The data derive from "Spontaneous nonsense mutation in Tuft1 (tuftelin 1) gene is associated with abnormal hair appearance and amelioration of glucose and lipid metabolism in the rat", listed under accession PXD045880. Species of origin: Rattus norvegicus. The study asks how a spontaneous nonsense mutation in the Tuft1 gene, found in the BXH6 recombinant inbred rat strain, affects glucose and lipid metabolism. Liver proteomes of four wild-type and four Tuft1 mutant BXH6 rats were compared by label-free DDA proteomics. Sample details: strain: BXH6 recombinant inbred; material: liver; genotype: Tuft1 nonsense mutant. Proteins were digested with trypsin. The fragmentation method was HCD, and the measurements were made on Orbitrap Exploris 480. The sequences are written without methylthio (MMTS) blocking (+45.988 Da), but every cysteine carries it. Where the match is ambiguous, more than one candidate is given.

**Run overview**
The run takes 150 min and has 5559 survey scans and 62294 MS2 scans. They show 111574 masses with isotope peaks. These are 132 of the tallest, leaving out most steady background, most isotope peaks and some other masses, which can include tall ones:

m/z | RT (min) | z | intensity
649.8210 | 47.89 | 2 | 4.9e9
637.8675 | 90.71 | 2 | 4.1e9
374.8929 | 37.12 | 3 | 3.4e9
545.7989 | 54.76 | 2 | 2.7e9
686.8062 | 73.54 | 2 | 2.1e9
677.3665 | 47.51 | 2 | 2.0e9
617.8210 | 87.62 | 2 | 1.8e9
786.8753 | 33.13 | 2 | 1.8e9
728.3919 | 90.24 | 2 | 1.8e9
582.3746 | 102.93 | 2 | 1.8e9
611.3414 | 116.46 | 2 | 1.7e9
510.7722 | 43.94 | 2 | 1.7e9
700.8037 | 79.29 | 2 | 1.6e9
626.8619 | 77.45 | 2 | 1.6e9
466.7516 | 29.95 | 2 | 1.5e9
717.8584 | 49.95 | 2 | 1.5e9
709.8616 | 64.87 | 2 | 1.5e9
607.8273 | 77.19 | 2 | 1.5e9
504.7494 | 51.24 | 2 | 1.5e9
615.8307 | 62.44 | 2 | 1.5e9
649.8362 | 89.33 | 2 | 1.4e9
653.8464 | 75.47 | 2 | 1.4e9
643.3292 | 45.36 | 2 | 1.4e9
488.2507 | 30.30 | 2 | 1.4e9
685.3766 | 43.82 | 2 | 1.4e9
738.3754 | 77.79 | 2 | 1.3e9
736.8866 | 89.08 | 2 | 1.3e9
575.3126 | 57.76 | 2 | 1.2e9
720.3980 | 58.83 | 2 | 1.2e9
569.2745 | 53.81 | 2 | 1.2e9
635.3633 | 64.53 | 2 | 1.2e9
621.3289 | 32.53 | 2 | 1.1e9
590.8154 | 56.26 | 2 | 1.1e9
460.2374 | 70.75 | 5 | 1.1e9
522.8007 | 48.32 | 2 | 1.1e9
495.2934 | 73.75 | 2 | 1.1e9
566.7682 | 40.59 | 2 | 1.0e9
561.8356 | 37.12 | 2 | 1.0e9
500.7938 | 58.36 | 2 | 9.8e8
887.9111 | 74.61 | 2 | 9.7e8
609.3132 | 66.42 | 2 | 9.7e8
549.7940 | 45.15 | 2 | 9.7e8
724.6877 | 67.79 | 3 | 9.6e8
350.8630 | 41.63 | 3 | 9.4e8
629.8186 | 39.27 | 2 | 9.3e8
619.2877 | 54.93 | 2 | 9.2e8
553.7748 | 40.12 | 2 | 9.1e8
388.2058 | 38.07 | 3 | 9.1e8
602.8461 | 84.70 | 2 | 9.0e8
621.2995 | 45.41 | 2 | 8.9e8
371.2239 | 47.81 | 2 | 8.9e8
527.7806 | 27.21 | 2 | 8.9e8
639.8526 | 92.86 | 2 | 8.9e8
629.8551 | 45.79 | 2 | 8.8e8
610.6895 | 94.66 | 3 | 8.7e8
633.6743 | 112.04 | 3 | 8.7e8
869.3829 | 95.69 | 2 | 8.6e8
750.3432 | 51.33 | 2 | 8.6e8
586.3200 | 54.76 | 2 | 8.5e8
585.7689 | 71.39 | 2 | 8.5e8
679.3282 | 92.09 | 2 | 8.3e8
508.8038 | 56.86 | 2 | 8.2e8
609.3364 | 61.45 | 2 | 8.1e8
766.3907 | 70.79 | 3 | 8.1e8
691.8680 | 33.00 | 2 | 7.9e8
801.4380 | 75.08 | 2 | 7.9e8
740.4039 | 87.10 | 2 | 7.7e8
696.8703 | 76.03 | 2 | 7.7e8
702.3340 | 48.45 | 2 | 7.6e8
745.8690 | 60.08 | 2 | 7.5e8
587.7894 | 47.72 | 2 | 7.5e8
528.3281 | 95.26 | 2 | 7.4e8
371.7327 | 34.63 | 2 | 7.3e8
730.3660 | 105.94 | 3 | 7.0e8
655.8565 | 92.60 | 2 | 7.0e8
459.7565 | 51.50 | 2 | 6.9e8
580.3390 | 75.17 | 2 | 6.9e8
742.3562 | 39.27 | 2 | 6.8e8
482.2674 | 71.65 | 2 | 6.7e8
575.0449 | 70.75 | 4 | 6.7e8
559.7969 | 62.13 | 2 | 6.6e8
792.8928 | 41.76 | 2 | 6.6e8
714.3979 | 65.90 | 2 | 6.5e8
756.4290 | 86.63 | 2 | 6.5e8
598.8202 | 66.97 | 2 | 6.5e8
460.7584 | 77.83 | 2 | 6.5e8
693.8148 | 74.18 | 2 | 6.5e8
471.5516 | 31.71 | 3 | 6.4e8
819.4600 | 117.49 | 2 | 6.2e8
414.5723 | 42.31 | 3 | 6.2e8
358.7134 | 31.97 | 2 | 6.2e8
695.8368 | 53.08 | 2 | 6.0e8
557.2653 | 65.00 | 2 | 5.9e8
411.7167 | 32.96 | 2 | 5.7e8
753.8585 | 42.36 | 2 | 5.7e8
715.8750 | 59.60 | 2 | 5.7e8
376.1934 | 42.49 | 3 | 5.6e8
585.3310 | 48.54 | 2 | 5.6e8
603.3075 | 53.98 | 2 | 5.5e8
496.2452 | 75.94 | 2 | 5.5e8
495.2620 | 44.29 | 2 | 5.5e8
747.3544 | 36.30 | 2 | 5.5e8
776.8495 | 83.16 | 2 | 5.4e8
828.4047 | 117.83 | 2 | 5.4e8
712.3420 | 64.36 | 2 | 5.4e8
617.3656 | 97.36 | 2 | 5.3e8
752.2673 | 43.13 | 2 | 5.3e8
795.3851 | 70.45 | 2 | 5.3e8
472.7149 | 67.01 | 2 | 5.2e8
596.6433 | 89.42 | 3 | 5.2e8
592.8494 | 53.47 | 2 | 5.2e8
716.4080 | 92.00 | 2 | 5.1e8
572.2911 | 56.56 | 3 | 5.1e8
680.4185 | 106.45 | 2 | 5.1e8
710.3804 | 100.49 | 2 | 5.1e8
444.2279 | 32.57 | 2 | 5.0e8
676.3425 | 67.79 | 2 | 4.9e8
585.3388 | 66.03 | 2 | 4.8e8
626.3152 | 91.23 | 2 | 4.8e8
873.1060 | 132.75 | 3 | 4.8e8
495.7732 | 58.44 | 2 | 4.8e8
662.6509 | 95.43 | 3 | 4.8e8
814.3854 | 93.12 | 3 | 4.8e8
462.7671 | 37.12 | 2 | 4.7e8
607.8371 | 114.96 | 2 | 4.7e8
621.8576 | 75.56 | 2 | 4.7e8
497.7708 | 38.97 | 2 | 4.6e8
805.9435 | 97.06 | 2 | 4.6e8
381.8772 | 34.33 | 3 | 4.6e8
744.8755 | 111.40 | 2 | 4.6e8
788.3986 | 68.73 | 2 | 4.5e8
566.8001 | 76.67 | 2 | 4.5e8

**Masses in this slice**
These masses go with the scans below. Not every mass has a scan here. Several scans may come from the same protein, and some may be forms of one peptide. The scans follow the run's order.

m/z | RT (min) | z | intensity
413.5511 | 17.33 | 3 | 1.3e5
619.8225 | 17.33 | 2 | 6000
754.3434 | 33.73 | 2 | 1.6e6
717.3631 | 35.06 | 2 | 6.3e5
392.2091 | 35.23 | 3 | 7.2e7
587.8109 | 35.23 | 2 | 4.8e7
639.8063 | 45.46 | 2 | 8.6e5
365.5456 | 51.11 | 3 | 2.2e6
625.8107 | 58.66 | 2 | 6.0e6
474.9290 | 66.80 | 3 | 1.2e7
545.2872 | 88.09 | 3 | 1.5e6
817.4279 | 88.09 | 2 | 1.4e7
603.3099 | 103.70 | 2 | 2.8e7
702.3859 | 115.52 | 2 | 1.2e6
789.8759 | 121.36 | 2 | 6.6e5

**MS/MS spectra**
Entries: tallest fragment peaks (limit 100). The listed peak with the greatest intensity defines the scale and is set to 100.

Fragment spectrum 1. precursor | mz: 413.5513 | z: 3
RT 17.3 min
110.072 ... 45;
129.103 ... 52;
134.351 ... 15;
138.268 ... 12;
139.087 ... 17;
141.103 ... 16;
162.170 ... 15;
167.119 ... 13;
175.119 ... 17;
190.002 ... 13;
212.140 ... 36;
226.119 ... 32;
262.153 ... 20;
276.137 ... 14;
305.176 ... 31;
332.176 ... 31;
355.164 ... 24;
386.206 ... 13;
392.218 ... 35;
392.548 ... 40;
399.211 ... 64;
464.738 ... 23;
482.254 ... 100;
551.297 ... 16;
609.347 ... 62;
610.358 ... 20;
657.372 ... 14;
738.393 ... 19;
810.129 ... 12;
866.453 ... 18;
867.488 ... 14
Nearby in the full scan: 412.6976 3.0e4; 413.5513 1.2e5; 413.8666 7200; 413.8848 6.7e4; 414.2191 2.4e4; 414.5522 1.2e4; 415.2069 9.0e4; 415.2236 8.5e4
Leading candidate: M[Oxidation]KPQEPIHSR
Estimated confidence: 99%
Close rivals: none close
Protein: Phosphatidylinositol-3,5-bisphosphate 3-phosphatase MTMR2 (Mtmr2, A6JN73)
Fragment ions:
| m/z | ion |
|---|---|
| 110.072 | Imm-H |
| 175.119 | y1 |
| 212.140 | b2-CH4SO |
| 226.119 | internal PQ |
| 262.153 | y2 |
| 276.137 | b2 |
| 305.176 | y5 2+ |
| 355.164 | b6-H2O 2+ |
| 392.218 | precursor-CH4SO 3+ |
| 399.211 | y3 |
| 482.254 | y8 2+ |
| 609.347 | y5 |
| 738.393 | y6 |
| 866.453 | y7 |

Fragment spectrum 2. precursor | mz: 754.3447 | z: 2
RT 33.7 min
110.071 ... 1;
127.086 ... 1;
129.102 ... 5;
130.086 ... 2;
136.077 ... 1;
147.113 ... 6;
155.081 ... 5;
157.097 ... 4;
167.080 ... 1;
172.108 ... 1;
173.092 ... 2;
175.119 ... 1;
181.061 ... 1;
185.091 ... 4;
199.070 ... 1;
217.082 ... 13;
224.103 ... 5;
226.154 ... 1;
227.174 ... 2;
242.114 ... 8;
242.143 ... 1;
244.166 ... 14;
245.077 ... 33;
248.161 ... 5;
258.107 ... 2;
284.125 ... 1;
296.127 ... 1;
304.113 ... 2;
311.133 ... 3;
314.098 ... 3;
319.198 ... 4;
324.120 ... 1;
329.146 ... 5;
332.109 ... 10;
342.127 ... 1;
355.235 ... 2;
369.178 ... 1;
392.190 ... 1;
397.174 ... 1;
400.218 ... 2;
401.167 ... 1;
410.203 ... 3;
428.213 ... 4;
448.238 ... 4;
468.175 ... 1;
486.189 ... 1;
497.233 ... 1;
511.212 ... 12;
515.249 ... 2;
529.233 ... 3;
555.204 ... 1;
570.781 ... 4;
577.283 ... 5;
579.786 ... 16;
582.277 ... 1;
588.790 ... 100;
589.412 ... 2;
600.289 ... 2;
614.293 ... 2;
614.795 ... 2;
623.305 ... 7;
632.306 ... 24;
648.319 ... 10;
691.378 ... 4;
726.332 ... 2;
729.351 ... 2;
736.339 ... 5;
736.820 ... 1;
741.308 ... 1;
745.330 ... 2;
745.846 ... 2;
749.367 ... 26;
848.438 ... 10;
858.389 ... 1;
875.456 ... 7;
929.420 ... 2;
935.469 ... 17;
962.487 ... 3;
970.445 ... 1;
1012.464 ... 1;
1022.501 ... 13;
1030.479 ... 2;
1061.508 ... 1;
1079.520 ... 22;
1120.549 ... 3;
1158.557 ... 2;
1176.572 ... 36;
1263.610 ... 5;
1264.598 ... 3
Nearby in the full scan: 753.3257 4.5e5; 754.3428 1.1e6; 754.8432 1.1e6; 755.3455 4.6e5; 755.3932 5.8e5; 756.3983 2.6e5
Leading candidate: DESPGSSVTAEEATK
Estimated confidence: 99%
Close rivals: none close
Protein: X-ray repair cross complementing 5 (Xrcc5, A0ABK0LB79)
Fragment ions:
| m/z | ion |
|---|---|
| 127.086 | internal PG-CO |
| 129.102 | y1-H2O |
| 130.086 | y1-NH3 |
| 147.113 | y1 |
| 155.081 | internal PG |
| 157.097 | internal SP-CO |
| 167.080 | internal SP-H2O |
| 173.092 | internal TA |
| 185.091 | internal SP |
| 217.082 | a2 |
| 224.103 | internal SPG-H2O |
| 242.114 | internal SPG |
| 245.077 | b2 |
| 248.161 | y2 |
| 304.113 | a3 |
| 314.098 | b3-H2O |
| 319.198 | y3 |
| 329.146 | internal SPGS |
| 332.109 | b3 |
| 401.167 | internal AEEA |
| 428.213 | internal PGSSV |
| 448.238 | y4 |
| 468.175 | b5-H2O |
| 555.204 | b6-H2O |
| 577.283 | y5 |
| 579.786 | y12-H2O 2+ |
| 588.790 | y12 2+ |
| 623.305 | y13-H2O 2+ |
| 632.306 | y13 2+ |
| 648.319 | y6 |
| 741.308 | b8-H2O |
| 745.330 | precursor-H2O 2+ |
| 749.367 | y7 |
| 848.438 | y8 |
| 935.469 | y9 |
| 1022.501 | y10 |
| 1061.508 | y11-H2O |
| 1079.520 | y11 |
| 1158.557 | y12-H2O |
| 1176.572 | y12 |
| 1263.610 | y13 |

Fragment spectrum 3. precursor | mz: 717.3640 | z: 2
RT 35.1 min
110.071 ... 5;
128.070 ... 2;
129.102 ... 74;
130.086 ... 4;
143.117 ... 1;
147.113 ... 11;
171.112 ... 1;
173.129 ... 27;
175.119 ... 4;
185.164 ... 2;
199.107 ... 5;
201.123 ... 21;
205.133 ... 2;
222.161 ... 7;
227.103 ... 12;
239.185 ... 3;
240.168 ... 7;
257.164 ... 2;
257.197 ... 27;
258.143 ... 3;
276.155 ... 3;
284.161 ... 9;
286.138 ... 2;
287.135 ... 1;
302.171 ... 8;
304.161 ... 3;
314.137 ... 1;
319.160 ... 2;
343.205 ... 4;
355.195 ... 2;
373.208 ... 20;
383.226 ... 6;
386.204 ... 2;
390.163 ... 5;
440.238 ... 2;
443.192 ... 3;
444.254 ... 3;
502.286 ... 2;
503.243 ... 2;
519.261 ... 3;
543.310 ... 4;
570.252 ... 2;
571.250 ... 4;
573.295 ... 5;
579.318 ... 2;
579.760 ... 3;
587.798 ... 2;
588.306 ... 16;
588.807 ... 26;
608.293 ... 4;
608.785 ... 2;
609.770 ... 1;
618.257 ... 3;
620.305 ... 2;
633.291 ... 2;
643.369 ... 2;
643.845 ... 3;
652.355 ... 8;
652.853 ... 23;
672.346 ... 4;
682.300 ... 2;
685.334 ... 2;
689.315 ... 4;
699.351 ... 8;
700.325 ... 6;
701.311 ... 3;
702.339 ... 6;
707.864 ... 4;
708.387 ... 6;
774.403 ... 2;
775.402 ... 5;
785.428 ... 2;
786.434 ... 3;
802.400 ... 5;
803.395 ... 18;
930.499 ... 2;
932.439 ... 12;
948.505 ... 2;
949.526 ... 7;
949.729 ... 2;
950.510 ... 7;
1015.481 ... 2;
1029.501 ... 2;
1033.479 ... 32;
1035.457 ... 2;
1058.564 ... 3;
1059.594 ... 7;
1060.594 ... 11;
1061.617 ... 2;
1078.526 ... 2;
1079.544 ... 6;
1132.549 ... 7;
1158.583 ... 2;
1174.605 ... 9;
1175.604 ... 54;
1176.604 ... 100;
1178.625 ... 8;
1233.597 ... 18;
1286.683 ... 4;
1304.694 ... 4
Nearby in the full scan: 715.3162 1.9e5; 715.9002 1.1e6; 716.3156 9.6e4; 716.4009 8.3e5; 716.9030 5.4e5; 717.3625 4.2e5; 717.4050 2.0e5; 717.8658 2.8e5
Leading candidate: TVTVTETEETPAR
Estimated confidence: 99%
Close rivals: none close
Protein: UBL fusion protein SDE2 (Sde2, Q5BJN8)
Fragment ions:
| m/z | ion |
|---|---|
| 173.129 | a2 |
| 175.119 | y1 |
| 201.123 | b2 |
| 284.161 | b3-H2O |
| 302.171 | b3 |
| 343.205 | y3 |
| 383.226 | b4-H2O |
| 444.254 | y4 |
| 502.286 | b5 |
| 573.295 | y5 |
| 608.293 | y11-H2O 2+ |
| 608.785 | y11-NH3 2+ |
| 702.339 | y6 |
| 803.395 | y7 |
| 932.439 | y8 |
| 1015.481 | y9-H2O |
| 1033.479 | y9 |
| 1132.549 | y10 |
| 1233.597 | y11 |
Apparently also in the isolation window: KKPEYLEGLPEK, charge 2, m/z 715.90; its peaks: y1 147.113, b2 257.197, y2 276.155, y3 373.208, y5 543.310, y8 948.505, y10 1174.605

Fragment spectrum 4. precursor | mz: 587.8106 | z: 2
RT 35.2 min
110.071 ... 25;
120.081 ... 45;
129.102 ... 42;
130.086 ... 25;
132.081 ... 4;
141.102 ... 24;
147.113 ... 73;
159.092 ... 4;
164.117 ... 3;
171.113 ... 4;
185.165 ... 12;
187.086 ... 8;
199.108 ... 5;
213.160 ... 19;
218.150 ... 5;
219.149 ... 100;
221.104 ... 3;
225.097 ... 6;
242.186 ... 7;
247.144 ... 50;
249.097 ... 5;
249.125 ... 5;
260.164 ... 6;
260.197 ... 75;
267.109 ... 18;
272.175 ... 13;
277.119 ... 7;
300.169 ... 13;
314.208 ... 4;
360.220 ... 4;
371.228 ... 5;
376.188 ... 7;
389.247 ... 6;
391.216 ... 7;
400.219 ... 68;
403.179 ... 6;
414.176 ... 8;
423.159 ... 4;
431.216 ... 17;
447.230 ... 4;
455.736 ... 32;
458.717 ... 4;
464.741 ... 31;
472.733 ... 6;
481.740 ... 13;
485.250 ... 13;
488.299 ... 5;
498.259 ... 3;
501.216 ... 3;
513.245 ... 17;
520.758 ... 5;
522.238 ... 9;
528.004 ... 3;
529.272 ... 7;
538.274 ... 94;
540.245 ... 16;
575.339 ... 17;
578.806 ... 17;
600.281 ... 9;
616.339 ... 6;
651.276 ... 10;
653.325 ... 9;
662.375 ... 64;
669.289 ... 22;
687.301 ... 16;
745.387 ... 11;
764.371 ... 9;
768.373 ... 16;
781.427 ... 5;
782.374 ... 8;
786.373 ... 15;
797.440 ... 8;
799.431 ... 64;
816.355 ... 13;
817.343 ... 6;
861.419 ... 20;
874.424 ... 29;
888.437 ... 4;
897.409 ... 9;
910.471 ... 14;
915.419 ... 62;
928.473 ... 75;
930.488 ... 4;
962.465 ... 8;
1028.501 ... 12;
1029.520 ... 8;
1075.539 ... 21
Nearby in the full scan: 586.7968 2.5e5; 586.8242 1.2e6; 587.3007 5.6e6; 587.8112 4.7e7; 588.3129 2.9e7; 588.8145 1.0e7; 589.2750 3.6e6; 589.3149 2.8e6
Leading candidate: VFEHSSVELK
Estimated confidence: 99%
Close rivals: none close
Protein: S-formylglutathione hydrolase (Esd, B0BNE5)
Fragment ions:
| m/z | ion |
|---|---|
| 110.071 | Imm-H |
| 120.081 | Imm-F |
| 129.102 | y1-H2O |
| 130.086 | y1-NH3 |
| 147.113 | y1 |
| 219.149 | a2 |
| 225.097 | internal HS |
| 242.186 | y2-H2O |
| 247.144 | b2 |
| 249.097 | internal EH-H2O |
| 249.125 | internal FE-CO |
| 260.197 | y2 |
| 267.109 | internal EH |
| 277.119 | internal FE |
| 371.228 | y3-H2O |
| 376.188 | b3 |
| 391.216 | y7-H2O 2+ |
| 400.219 | y7 2+ |
| 414.176 | internal FEH |
| 455.736 | y8-H2O 2+ |
| 464.741 | y8 2+ |
| 485.250 | a4 |
| 513.245 | b4 |
| 529.272 | y9-H2O 2+ |
| 538.274 | y9 2+ |
| 575.339 | y5 |
| 578.806 | precursor-H2O 2+ |
| 600.281 | b5 |
| 662.375 | y6 |
| 768.373 | b7-H2O |
| 781.427 | y7-H2O |
| 786.373 | b7 |
| 799.431 | y7 |
| 897.409 | b8-H2O |
| 910.471 | y8-H2O |
| 915.419 | b8 |
| 928.473 | y8 |
| 1028.501 | b9 |
| 1075.539 | y9 |

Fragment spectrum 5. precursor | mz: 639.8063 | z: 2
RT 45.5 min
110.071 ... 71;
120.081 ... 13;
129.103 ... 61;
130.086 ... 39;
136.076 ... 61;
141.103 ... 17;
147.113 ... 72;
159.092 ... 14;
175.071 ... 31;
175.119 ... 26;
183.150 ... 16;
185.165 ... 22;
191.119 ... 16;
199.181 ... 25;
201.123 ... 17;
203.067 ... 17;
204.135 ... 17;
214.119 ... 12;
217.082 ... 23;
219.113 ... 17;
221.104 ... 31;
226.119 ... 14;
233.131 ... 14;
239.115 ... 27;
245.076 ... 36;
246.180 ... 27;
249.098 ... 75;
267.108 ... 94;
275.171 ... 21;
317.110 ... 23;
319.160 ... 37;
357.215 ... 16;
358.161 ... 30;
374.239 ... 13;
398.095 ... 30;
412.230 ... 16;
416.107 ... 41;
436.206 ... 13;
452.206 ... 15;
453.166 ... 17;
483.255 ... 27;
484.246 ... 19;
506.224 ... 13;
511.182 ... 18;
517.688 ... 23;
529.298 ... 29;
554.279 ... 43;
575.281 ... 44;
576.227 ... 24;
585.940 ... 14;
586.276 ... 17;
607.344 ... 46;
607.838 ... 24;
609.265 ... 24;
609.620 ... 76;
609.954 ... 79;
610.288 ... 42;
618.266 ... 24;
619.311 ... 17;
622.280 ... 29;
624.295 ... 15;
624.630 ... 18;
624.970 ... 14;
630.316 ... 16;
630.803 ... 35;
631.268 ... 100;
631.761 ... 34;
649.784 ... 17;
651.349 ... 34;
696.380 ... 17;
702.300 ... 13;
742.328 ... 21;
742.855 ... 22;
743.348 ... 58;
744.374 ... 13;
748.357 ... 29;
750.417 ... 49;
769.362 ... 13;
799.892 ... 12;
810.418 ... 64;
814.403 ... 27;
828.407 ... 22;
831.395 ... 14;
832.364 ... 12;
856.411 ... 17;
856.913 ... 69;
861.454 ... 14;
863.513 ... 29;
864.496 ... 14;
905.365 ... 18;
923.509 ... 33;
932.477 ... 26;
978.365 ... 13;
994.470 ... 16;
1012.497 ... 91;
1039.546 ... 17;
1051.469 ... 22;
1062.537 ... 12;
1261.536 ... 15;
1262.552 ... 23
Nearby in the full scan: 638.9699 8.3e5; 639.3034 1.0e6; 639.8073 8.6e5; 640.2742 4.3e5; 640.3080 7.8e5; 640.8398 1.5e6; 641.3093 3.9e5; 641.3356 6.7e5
Leading candidate: EHCIVNYQVK
Estimated confidence: 99%
Close rivals: none close
Protein: Carboxymethylenebutenolidase homolog (Cmbl, Q7TP52)
Fragment ions:
| m/z | ion |
|---|---|
| 110.071 | Imm-H |
| 129.103 | y1-H2O |
| 130.086 | y1-NH3 |
| 136.076 | Imm-Y |
| 147.113 | y1 |
| 239.115 | a2 |
| 246.180 | y2 |
| 249.098 | b2-H2O |
| 267.108 | b2 |
| 357.215 | y3-NH3 |
| 374.239 | y3 |
| 398.095 | b3-H2O |
| 416.107 | b3 |
| 511.182 | b4-H2O |
| 575.281 | y9 2+ |
| 630.803 | precursor-H2O 2+ |
| 651.349 | y5 |
| 750.417 | y6 |
| 905.365 | b7 |
| 1012.497 | y8 |

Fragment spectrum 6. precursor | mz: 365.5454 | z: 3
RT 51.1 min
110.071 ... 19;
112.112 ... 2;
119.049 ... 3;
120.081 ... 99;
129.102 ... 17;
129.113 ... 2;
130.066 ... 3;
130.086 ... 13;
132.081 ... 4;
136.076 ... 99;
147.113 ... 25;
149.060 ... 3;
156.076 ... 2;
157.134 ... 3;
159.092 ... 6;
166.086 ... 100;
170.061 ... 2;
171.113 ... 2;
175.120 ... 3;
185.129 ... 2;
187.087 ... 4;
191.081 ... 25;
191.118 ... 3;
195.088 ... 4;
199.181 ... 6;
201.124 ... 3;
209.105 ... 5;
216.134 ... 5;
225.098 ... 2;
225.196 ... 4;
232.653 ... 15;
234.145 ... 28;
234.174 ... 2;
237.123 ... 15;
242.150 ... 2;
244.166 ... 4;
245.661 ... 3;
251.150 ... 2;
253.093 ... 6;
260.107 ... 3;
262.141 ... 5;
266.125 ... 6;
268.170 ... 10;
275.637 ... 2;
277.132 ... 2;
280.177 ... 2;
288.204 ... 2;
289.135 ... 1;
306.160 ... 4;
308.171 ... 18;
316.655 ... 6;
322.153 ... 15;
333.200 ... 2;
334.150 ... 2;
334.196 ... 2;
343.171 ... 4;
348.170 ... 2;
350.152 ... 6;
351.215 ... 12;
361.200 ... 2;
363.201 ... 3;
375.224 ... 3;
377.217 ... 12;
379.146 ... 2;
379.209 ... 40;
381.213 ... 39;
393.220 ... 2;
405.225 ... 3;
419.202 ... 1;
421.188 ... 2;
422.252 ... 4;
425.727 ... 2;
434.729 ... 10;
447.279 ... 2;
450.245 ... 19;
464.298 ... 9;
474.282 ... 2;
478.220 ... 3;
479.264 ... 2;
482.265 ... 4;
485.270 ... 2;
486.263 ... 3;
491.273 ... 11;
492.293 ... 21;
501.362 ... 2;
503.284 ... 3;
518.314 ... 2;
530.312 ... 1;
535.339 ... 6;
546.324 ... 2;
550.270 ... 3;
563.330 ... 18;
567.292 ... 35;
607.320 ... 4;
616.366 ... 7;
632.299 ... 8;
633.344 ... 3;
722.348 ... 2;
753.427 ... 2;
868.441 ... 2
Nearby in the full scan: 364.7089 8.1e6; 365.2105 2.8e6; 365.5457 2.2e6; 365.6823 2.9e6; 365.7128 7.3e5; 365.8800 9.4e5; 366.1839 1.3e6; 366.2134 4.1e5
Leading candidate: LLDHLQLDK
Estimated confidence: 90%
Close rivals: none close
Protein: Maspardin (Spg21, Q5XIC4)
Fragment ions:
| m/z | ion |
|---|---|
| 110.071 | Imm-H |
| 129.102 | y1-H2O |
| 130.086 | y1-NH3 |
| 147.113 | y1 |
| 199.181 | a2 |
| 262.141 | y2 |
| 375.224 | y3 |
| 377.217 | y6 2+ |
| 425.727 | y7-H2O 2+ |
| 434.729 | y7 2+ |
| 479.264 | b4 |
| 482.265 | y8-H2O 2+ |
| 485.270 | y4-H2O |
| 486.263 | y4-NH3 |
| 491.273 | y8 2+ |
| 503.284 | y4 |
| 616.366 | y5 |
| 753.427 | y6 |

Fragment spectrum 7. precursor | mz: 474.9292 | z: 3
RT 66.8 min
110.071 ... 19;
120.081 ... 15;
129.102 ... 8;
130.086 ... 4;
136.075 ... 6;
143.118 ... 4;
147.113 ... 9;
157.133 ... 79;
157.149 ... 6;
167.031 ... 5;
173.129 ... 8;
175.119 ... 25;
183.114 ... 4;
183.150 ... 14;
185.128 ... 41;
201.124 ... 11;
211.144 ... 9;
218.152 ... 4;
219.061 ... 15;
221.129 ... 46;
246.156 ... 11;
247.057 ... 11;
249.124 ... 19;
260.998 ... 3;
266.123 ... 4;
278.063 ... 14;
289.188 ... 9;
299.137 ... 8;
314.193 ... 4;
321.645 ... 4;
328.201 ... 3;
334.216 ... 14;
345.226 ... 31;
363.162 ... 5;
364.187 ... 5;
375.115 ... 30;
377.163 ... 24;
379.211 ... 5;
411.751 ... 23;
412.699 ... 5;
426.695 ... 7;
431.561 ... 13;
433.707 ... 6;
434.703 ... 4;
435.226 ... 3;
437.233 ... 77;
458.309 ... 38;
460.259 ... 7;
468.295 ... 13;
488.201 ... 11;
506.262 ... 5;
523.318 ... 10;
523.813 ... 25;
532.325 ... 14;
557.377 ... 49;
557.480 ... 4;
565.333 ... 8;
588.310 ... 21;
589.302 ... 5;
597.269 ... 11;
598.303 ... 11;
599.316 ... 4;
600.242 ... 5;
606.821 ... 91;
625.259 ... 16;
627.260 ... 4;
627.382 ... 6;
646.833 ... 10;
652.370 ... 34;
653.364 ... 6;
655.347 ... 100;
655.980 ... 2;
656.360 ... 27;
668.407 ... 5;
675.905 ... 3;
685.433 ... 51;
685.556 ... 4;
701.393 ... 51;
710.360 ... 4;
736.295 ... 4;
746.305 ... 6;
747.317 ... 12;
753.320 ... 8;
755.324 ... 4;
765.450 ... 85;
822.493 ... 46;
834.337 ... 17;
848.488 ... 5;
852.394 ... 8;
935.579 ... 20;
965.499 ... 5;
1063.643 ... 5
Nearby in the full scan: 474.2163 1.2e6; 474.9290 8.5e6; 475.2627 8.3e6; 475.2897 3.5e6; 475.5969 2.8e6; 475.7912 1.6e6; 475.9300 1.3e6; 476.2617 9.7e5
Leading candidate: LPCQLHQVIVAR
Estimated confidence: 99%
Close rivals: none close
Protein: Calpain-2 catalytic subunit (Capn2, Q07009)
Fragment ions:
| m/z | ion |
|---|---|
| 110.071 | Imm-H |
| 175.119 | y1 |
| 183.150 | a2 |
| 211.144 | b2 |
| 219.061 | internal PC-CO |
| 246.156 | y2 |
| 247.057 | internal PC |
| 266.123 | internal HQ |
| 278.063 | internal CQ |
| 328.201 | y3-NH3 |
| 345.226 | y3 |
| 375.115 | internal PCQ |
| 379.211 | internal QLH |
| 411.751 | y7 2+ |
| 433.707 | b7 2+ |
| 437.233 | y11 3+ |
| 458.309 | y4 |
| 468.295 | y8 2+ |
| 488.201 | b4 |
| 523.813 | y9-NH3 2+ |
| 532.325 | y9 2+ |
| 557.377 | y5 |
| 598.303 | y10-NH3 2+ |
| 606.821 | y10 2+ |
| 625.259 | internal PCQLH |
| 646.833 | y11-NH3 2+ |
| 655.347 | y11 2+ |
| 668.407 | y6-NH3 |
| 685.433 | y6 |
| 753.320 | internal PCQLHQ |
| 822.493 | y7 |
| 935.579 | y8 |
| 1063.643 | y9 |
Apparently also in the isolation window: AILSYLAAK, charge 2, m/z 475.29; its peaks: y1 147.113, b2 185.128, y2 218.152, y3 289.188, y5 565.333, y6 652.370, y7 765.450

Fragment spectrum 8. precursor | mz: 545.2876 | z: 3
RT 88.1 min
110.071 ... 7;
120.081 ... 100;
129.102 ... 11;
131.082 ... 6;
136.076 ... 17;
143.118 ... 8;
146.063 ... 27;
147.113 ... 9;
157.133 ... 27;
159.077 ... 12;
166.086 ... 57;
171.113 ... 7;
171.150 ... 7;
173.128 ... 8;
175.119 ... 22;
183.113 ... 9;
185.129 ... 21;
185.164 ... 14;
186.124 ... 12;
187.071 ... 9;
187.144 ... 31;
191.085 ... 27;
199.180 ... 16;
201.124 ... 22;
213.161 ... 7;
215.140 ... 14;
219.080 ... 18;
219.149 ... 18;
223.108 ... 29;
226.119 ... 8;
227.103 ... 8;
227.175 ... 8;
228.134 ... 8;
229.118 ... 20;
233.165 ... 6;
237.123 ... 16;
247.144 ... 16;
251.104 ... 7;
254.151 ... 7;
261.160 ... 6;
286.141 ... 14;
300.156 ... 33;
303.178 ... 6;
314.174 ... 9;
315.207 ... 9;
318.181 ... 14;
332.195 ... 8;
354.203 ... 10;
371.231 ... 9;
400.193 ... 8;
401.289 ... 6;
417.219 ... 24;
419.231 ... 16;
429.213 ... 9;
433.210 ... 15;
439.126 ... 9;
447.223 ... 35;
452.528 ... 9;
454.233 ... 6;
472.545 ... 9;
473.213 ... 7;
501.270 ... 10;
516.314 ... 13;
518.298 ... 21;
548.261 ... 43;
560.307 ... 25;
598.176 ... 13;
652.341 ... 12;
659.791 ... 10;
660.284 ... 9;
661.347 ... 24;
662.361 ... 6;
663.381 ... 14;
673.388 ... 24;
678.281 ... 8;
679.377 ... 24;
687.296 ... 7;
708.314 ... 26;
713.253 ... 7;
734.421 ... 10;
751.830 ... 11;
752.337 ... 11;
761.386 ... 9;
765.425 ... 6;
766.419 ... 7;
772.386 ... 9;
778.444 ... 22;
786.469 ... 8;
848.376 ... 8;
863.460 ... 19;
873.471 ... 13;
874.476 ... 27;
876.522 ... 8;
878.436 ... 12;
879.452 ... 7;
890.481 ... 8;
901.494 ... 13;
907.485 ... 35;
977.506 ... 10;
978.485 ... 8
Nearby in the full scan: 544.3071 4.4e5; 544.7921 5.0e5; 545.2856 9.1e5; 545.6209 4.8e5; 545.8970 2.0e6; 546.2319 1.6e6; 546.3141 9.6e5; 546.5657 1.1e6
Leading candidate: SYSGPQIDILIDQGK
Estimated confidence: 90%
Close rivals: none close
Protein: S-formylglutathione hydrolase (Esd, B0BNE5)
Fragment ions:
| m/z | ion |
|---|---|
| 129.102 | y1-H2O |
| 136.076 | Imm-Y |
| 147.113 | y1 |
| 186.124 | y2-H2O |
| 223.108 | a2 |
| 251.104 | b2 |
| 332.195 | y3 |
| 429.213 | y4-H2O |
| 447.223 | y4 |
| 560.307 | y5 |
| 673.388 | y6 |
| 786.469 | y7 |
| 848.376 | b8 |
| 901.494 | y8 |

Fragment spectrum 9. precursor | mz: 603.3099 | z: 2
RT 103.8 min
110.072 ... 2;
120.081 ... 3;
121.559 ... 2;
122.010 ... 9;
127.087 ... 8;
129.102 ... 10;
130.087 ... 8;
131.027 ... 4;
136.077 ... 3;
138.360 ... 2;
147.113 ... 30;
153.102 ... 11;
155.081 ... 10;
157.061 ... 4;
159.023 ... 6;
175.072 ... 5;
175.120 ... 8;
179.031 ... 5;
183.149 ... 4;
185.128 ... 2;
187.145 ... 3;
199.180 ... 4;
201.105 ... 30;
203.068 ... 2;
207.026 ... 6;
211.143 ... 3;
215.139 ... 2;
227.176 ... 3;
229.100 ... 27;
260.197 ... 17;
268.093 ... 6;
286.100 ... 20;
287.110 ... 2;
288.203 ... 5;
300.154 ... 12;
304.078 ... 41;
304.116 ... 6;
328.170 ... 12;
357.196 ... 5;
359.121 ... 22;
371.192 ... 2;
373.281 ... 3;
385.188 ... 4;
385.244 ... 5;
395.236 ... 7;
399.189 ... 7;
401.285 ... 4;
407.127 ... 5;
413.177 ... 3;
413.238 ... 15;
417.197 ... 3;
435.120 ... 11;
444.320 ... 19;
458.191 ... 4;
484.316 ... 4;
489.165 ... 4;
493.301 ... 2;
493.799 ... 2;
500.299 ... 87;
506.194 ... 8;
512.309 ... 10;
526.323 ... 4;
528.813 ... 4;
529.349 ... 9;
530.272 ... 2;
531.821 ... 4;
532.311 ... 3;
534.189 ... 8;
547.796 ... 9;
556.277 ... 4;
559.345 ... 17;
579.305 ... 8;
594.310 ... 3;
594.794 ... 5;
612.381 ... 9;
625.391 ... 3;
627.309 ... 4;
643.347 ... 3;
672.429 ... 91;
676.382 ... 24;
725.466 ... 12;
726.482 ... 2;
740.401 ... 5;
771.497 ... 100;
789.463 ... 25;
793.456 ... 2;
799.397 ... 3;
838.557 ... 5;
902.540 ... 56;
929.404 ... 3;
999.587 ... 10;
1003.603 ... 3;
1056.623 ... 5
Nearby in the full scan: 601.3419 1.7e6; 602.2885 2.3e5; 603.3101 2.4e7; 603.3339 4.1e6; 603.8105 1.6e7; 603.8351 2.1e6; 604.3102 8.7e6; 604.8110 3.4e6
Leading candidate: CGPMVLDALIK
Estimated confidence: 99%
Close rivals: none close
Protein: Succinate dehydrogenase [ubiquinone] iron-sulfur subunit, mitochondrial (Sdhb, P21913)
Fragment ions:
| m/z | ion |
|---|---|
| 122.010 | a1 |
| 127.087 | internal GP-CO |
| 129.102 | y1-H2O |
| 130.087 | y1-NH3 |
| 147.113 | y1 |
| 155.081 | internal GP |
| 179.031 | a2 |
| 185.128 | internal AL |
| 199.180 | internal LI-CO |
| 201.105 | internal PM-CO |
| 207.026 | b2 |
| 227.176 | internal LI |
| 229.100 | internal PM |
| 260.197 | y2 |
| 300.154 | internal LDA |
| 304.078 | b3 |
| 328.170 | internal PMV |
| 373.281 | y3 |
| 385.188 | internal GPMV |
| 407.127 | a4 |
| 413.238 | internal LDAL |
| 435.120 | b4 |
| 444.320 | y4 |
| 500.299 | y9 2+ |
| 506.194 | a5 |
| 528.813 | y10 2+ |
| 534.189 | b5 |
| 556.277 | internal PMVLD |
| 559.345 | y5 |
| 594.794 | precursor-NH3 2+ |
| 672.429 | y6 |
| 771.497 | y7 |
| 902.540 | y8 |
| 999.587 | y9 |
| 1056.623 | y10 |

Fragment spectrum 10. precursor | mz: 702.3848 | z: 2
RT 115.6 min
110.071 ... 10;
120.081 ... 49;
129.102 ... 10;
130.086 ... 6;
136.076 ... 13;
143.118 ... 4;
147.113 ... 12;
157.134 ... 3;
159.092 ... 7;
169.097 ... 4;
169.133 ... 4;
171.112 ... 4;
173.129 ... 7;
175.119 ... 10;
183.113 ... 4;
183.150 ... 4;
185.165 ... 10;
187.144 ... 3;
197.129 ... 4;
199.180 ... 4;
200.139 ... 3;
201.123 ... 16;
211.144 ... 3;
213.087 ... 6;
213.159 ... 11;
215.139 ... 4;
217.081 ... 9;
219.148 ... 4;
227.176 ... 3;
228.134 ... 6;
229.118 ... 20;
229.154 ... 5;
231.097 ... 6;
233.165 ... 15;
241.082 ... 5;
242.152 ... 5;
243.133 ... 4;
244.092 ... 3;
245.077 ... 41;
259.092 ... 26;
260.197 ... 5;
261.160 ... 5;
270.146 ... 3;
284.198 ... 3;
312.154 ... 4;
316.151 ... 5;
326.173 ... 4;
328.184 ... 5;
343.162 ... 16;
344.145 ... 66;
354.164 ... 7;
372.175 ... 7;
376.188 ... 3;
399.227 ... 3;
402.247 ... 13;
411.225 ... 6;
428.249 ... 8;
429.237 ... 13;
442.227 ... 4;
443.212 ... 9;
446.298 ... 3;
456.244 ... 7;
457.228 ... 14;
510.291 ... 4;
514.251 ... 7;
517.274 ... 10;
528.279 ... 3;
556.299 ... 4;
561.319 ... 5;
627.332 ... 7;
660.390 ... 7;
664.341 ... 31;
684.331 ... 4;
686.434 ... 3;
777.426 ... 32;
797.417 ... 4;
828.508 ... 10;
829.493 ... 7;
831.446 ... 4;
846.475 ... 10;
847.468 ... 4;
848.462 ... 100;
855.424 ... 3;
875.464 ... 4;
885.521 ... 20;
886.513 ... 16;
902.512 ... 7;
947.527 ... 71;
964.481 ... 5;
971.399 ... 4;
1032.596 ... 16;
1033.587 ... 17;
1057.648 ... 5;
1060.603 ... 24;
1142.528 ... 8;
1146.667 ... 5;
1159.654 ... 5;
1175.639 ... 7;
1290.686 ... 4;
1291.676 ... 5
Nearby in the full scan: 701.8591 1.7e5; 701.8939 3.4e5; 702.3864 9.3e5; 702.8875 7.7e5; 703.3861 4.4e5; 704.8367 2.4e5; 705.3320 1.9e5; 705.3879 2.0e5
Leading candidate: DEVITWVDSIVK
Estimated confidence: 90%
Close rivals: none close
Protein: Integrin beta (rCG_52552, A6IRK0)
Fragment ions:
| m/z | ion |
|---|---|
| 129.102 | y1-H2O |
| 130.086 | y1-NH3 |
| 147.113 | y1 |
| 159.092 | Imm-W |
| 217.081 | a2 |
| 229.154 | y2-NH3 |
| 245.077 | b2 |
| 316.151 | a3 |
| 344.145 | b3 |
| 429.237 | a4 |
| 446.298 | y4 |
| 457.228 | b4 |
| 561.319 | y5 |
| 660.390 | y6 |
| 846.475 | y7 |
| 947.527 | y8 |
| 1060.603 | y9 |
| 1159.654 | y10 |
Apparently also in the isolation window: LDNLVAIFDINR, charge 2, m/z 701.89; its peaks: y1 175.119, b2 229.118, b3 343.162, y3 402.247, b4 456.244, y4 517.274, y5 664.341, y6 777.426, y7 848.462

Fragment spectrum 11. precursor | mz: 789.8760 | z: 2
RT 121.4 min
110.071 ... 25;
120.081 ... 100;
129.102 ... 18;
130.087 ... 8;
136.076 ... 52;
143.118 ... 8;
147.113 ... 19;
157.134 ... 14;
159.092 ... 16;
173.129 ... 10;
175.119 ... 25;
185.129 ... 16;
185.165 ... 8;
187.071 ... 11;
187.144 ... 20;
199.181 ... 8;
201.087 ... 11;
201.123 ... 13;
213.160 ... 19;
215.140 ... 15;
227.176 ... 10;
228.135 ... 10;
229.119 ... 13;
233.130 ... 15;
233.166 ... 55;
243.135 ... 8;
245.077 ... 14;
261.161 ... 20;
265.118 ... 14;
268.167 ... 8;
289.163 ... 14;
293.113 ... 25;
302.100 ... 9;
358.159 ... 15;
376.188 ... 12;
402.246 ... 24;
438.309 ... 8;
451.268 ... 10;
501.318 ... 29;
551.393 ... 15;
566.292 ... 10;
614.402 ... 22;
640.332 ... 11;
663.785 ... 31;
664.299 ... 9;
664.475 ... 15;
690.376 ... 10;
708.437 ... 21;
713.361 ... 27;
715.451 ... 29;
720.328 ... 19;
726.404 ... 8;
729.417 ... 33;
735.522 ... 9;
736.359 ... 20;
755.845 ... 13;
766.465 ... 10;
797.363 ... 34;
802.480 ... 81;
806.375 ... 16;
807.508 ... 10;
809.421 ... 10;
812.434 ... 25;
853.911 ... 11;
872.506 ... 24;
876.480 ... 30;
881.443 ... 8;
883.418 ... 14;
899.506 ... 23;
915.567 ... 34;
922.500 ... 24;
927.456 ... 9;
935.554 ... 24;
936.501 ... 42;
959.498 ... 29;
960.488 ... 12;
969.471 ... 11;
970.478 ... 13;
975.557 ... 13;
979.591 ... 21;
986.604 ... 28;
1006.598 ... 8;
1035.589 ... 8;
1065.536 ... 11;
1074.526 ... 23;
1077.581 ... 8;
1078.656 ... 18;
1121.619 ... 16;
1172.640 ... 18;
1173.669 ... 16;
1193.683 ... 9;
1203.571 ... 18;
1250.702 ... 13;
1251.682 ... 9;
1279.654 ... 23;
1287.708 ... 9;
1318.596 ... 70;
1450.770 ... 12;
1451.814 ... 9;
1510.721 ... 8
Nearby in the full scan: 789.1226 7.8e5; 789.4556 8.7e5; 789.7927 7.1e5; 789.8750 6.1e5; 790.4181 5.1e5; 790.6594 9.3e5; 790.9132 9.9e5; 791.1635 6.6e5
Leading candidate: FLDEDFVFDIYR
Estimated confidence: 99%
Close rivals: none close
Protein: Translation initiation factor eIF2 assembly protein (Cdc123, Q62834)
Fragment ions:
| m/z | ion |
|---|---|
| 120.081 | Imm-F |
| 136.076 | Imm-Y |
| 175.119 | y1 |
| 233.166 | a2 |
| 261.161 | b2 |
| 358.159 | internal LDE |
| 376.188 | b3 |
| 451.268 | y3 |
| 566.292 | y4 |
| 713.361 | y5 |
| 812.434 | y6 |
| 959.498 | y7 |
| 1074.526 | y8 |
| 1203.571 | y9 |
| 1318.596 | y10 |

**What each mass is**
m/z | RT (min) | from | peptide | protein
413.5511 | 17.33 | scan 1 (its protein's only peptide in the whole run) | M[Oxidation]KPQEPIHSR | Mtmr2 (rests on one peptide)
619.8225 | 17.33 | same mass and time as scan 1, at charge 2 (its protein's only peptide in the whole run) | M[Oxidation]KPQEPIHSR | Mtmr2 (rests on one peptide)
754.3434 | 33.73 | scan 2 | DESPGSSVTAEEATK | Xrcc5
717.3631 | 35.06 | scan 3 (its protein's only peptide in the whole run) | TVTVTETEETPAR | Sde2 (rests on one peptide)
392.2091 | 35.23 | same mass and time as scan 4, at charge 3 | VFEHSSVELK | Esd
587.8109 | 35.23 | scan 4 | VFEHSSVELK | Esd
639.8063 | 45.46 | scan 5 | EHCIVNYQVK | Cmbl
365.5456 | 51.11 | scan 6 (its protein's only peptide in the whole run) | LLDHLQLDK | Spg21 (rests on one peptide)
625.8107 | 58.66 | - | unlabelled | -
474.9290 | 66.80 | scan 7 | LPCQLHQVIVAR | Capn2
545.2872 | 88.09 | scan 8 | SYSGPQIDILIDQGK | Esd
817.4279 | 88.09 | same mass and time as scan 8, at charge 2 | SYSGPQIDILIDQGK | Esd
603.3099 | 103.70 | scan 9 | CGPMVLDALIK | Sdhb
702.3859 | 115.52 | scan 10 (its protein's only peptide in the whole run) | DEVITWVDSIVK | Integrin beta (A6IRK0) (rests on one peptide)
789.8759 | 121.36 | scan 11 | FLDEDFVFDIYR | Cdc123

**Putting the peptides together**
- Scans 4 and 8: 2 peptides of S-formylglutathione hydrolase (Esd, B0BNE5). These scans cover residues 18-27 and 210-224 of its 282 residues.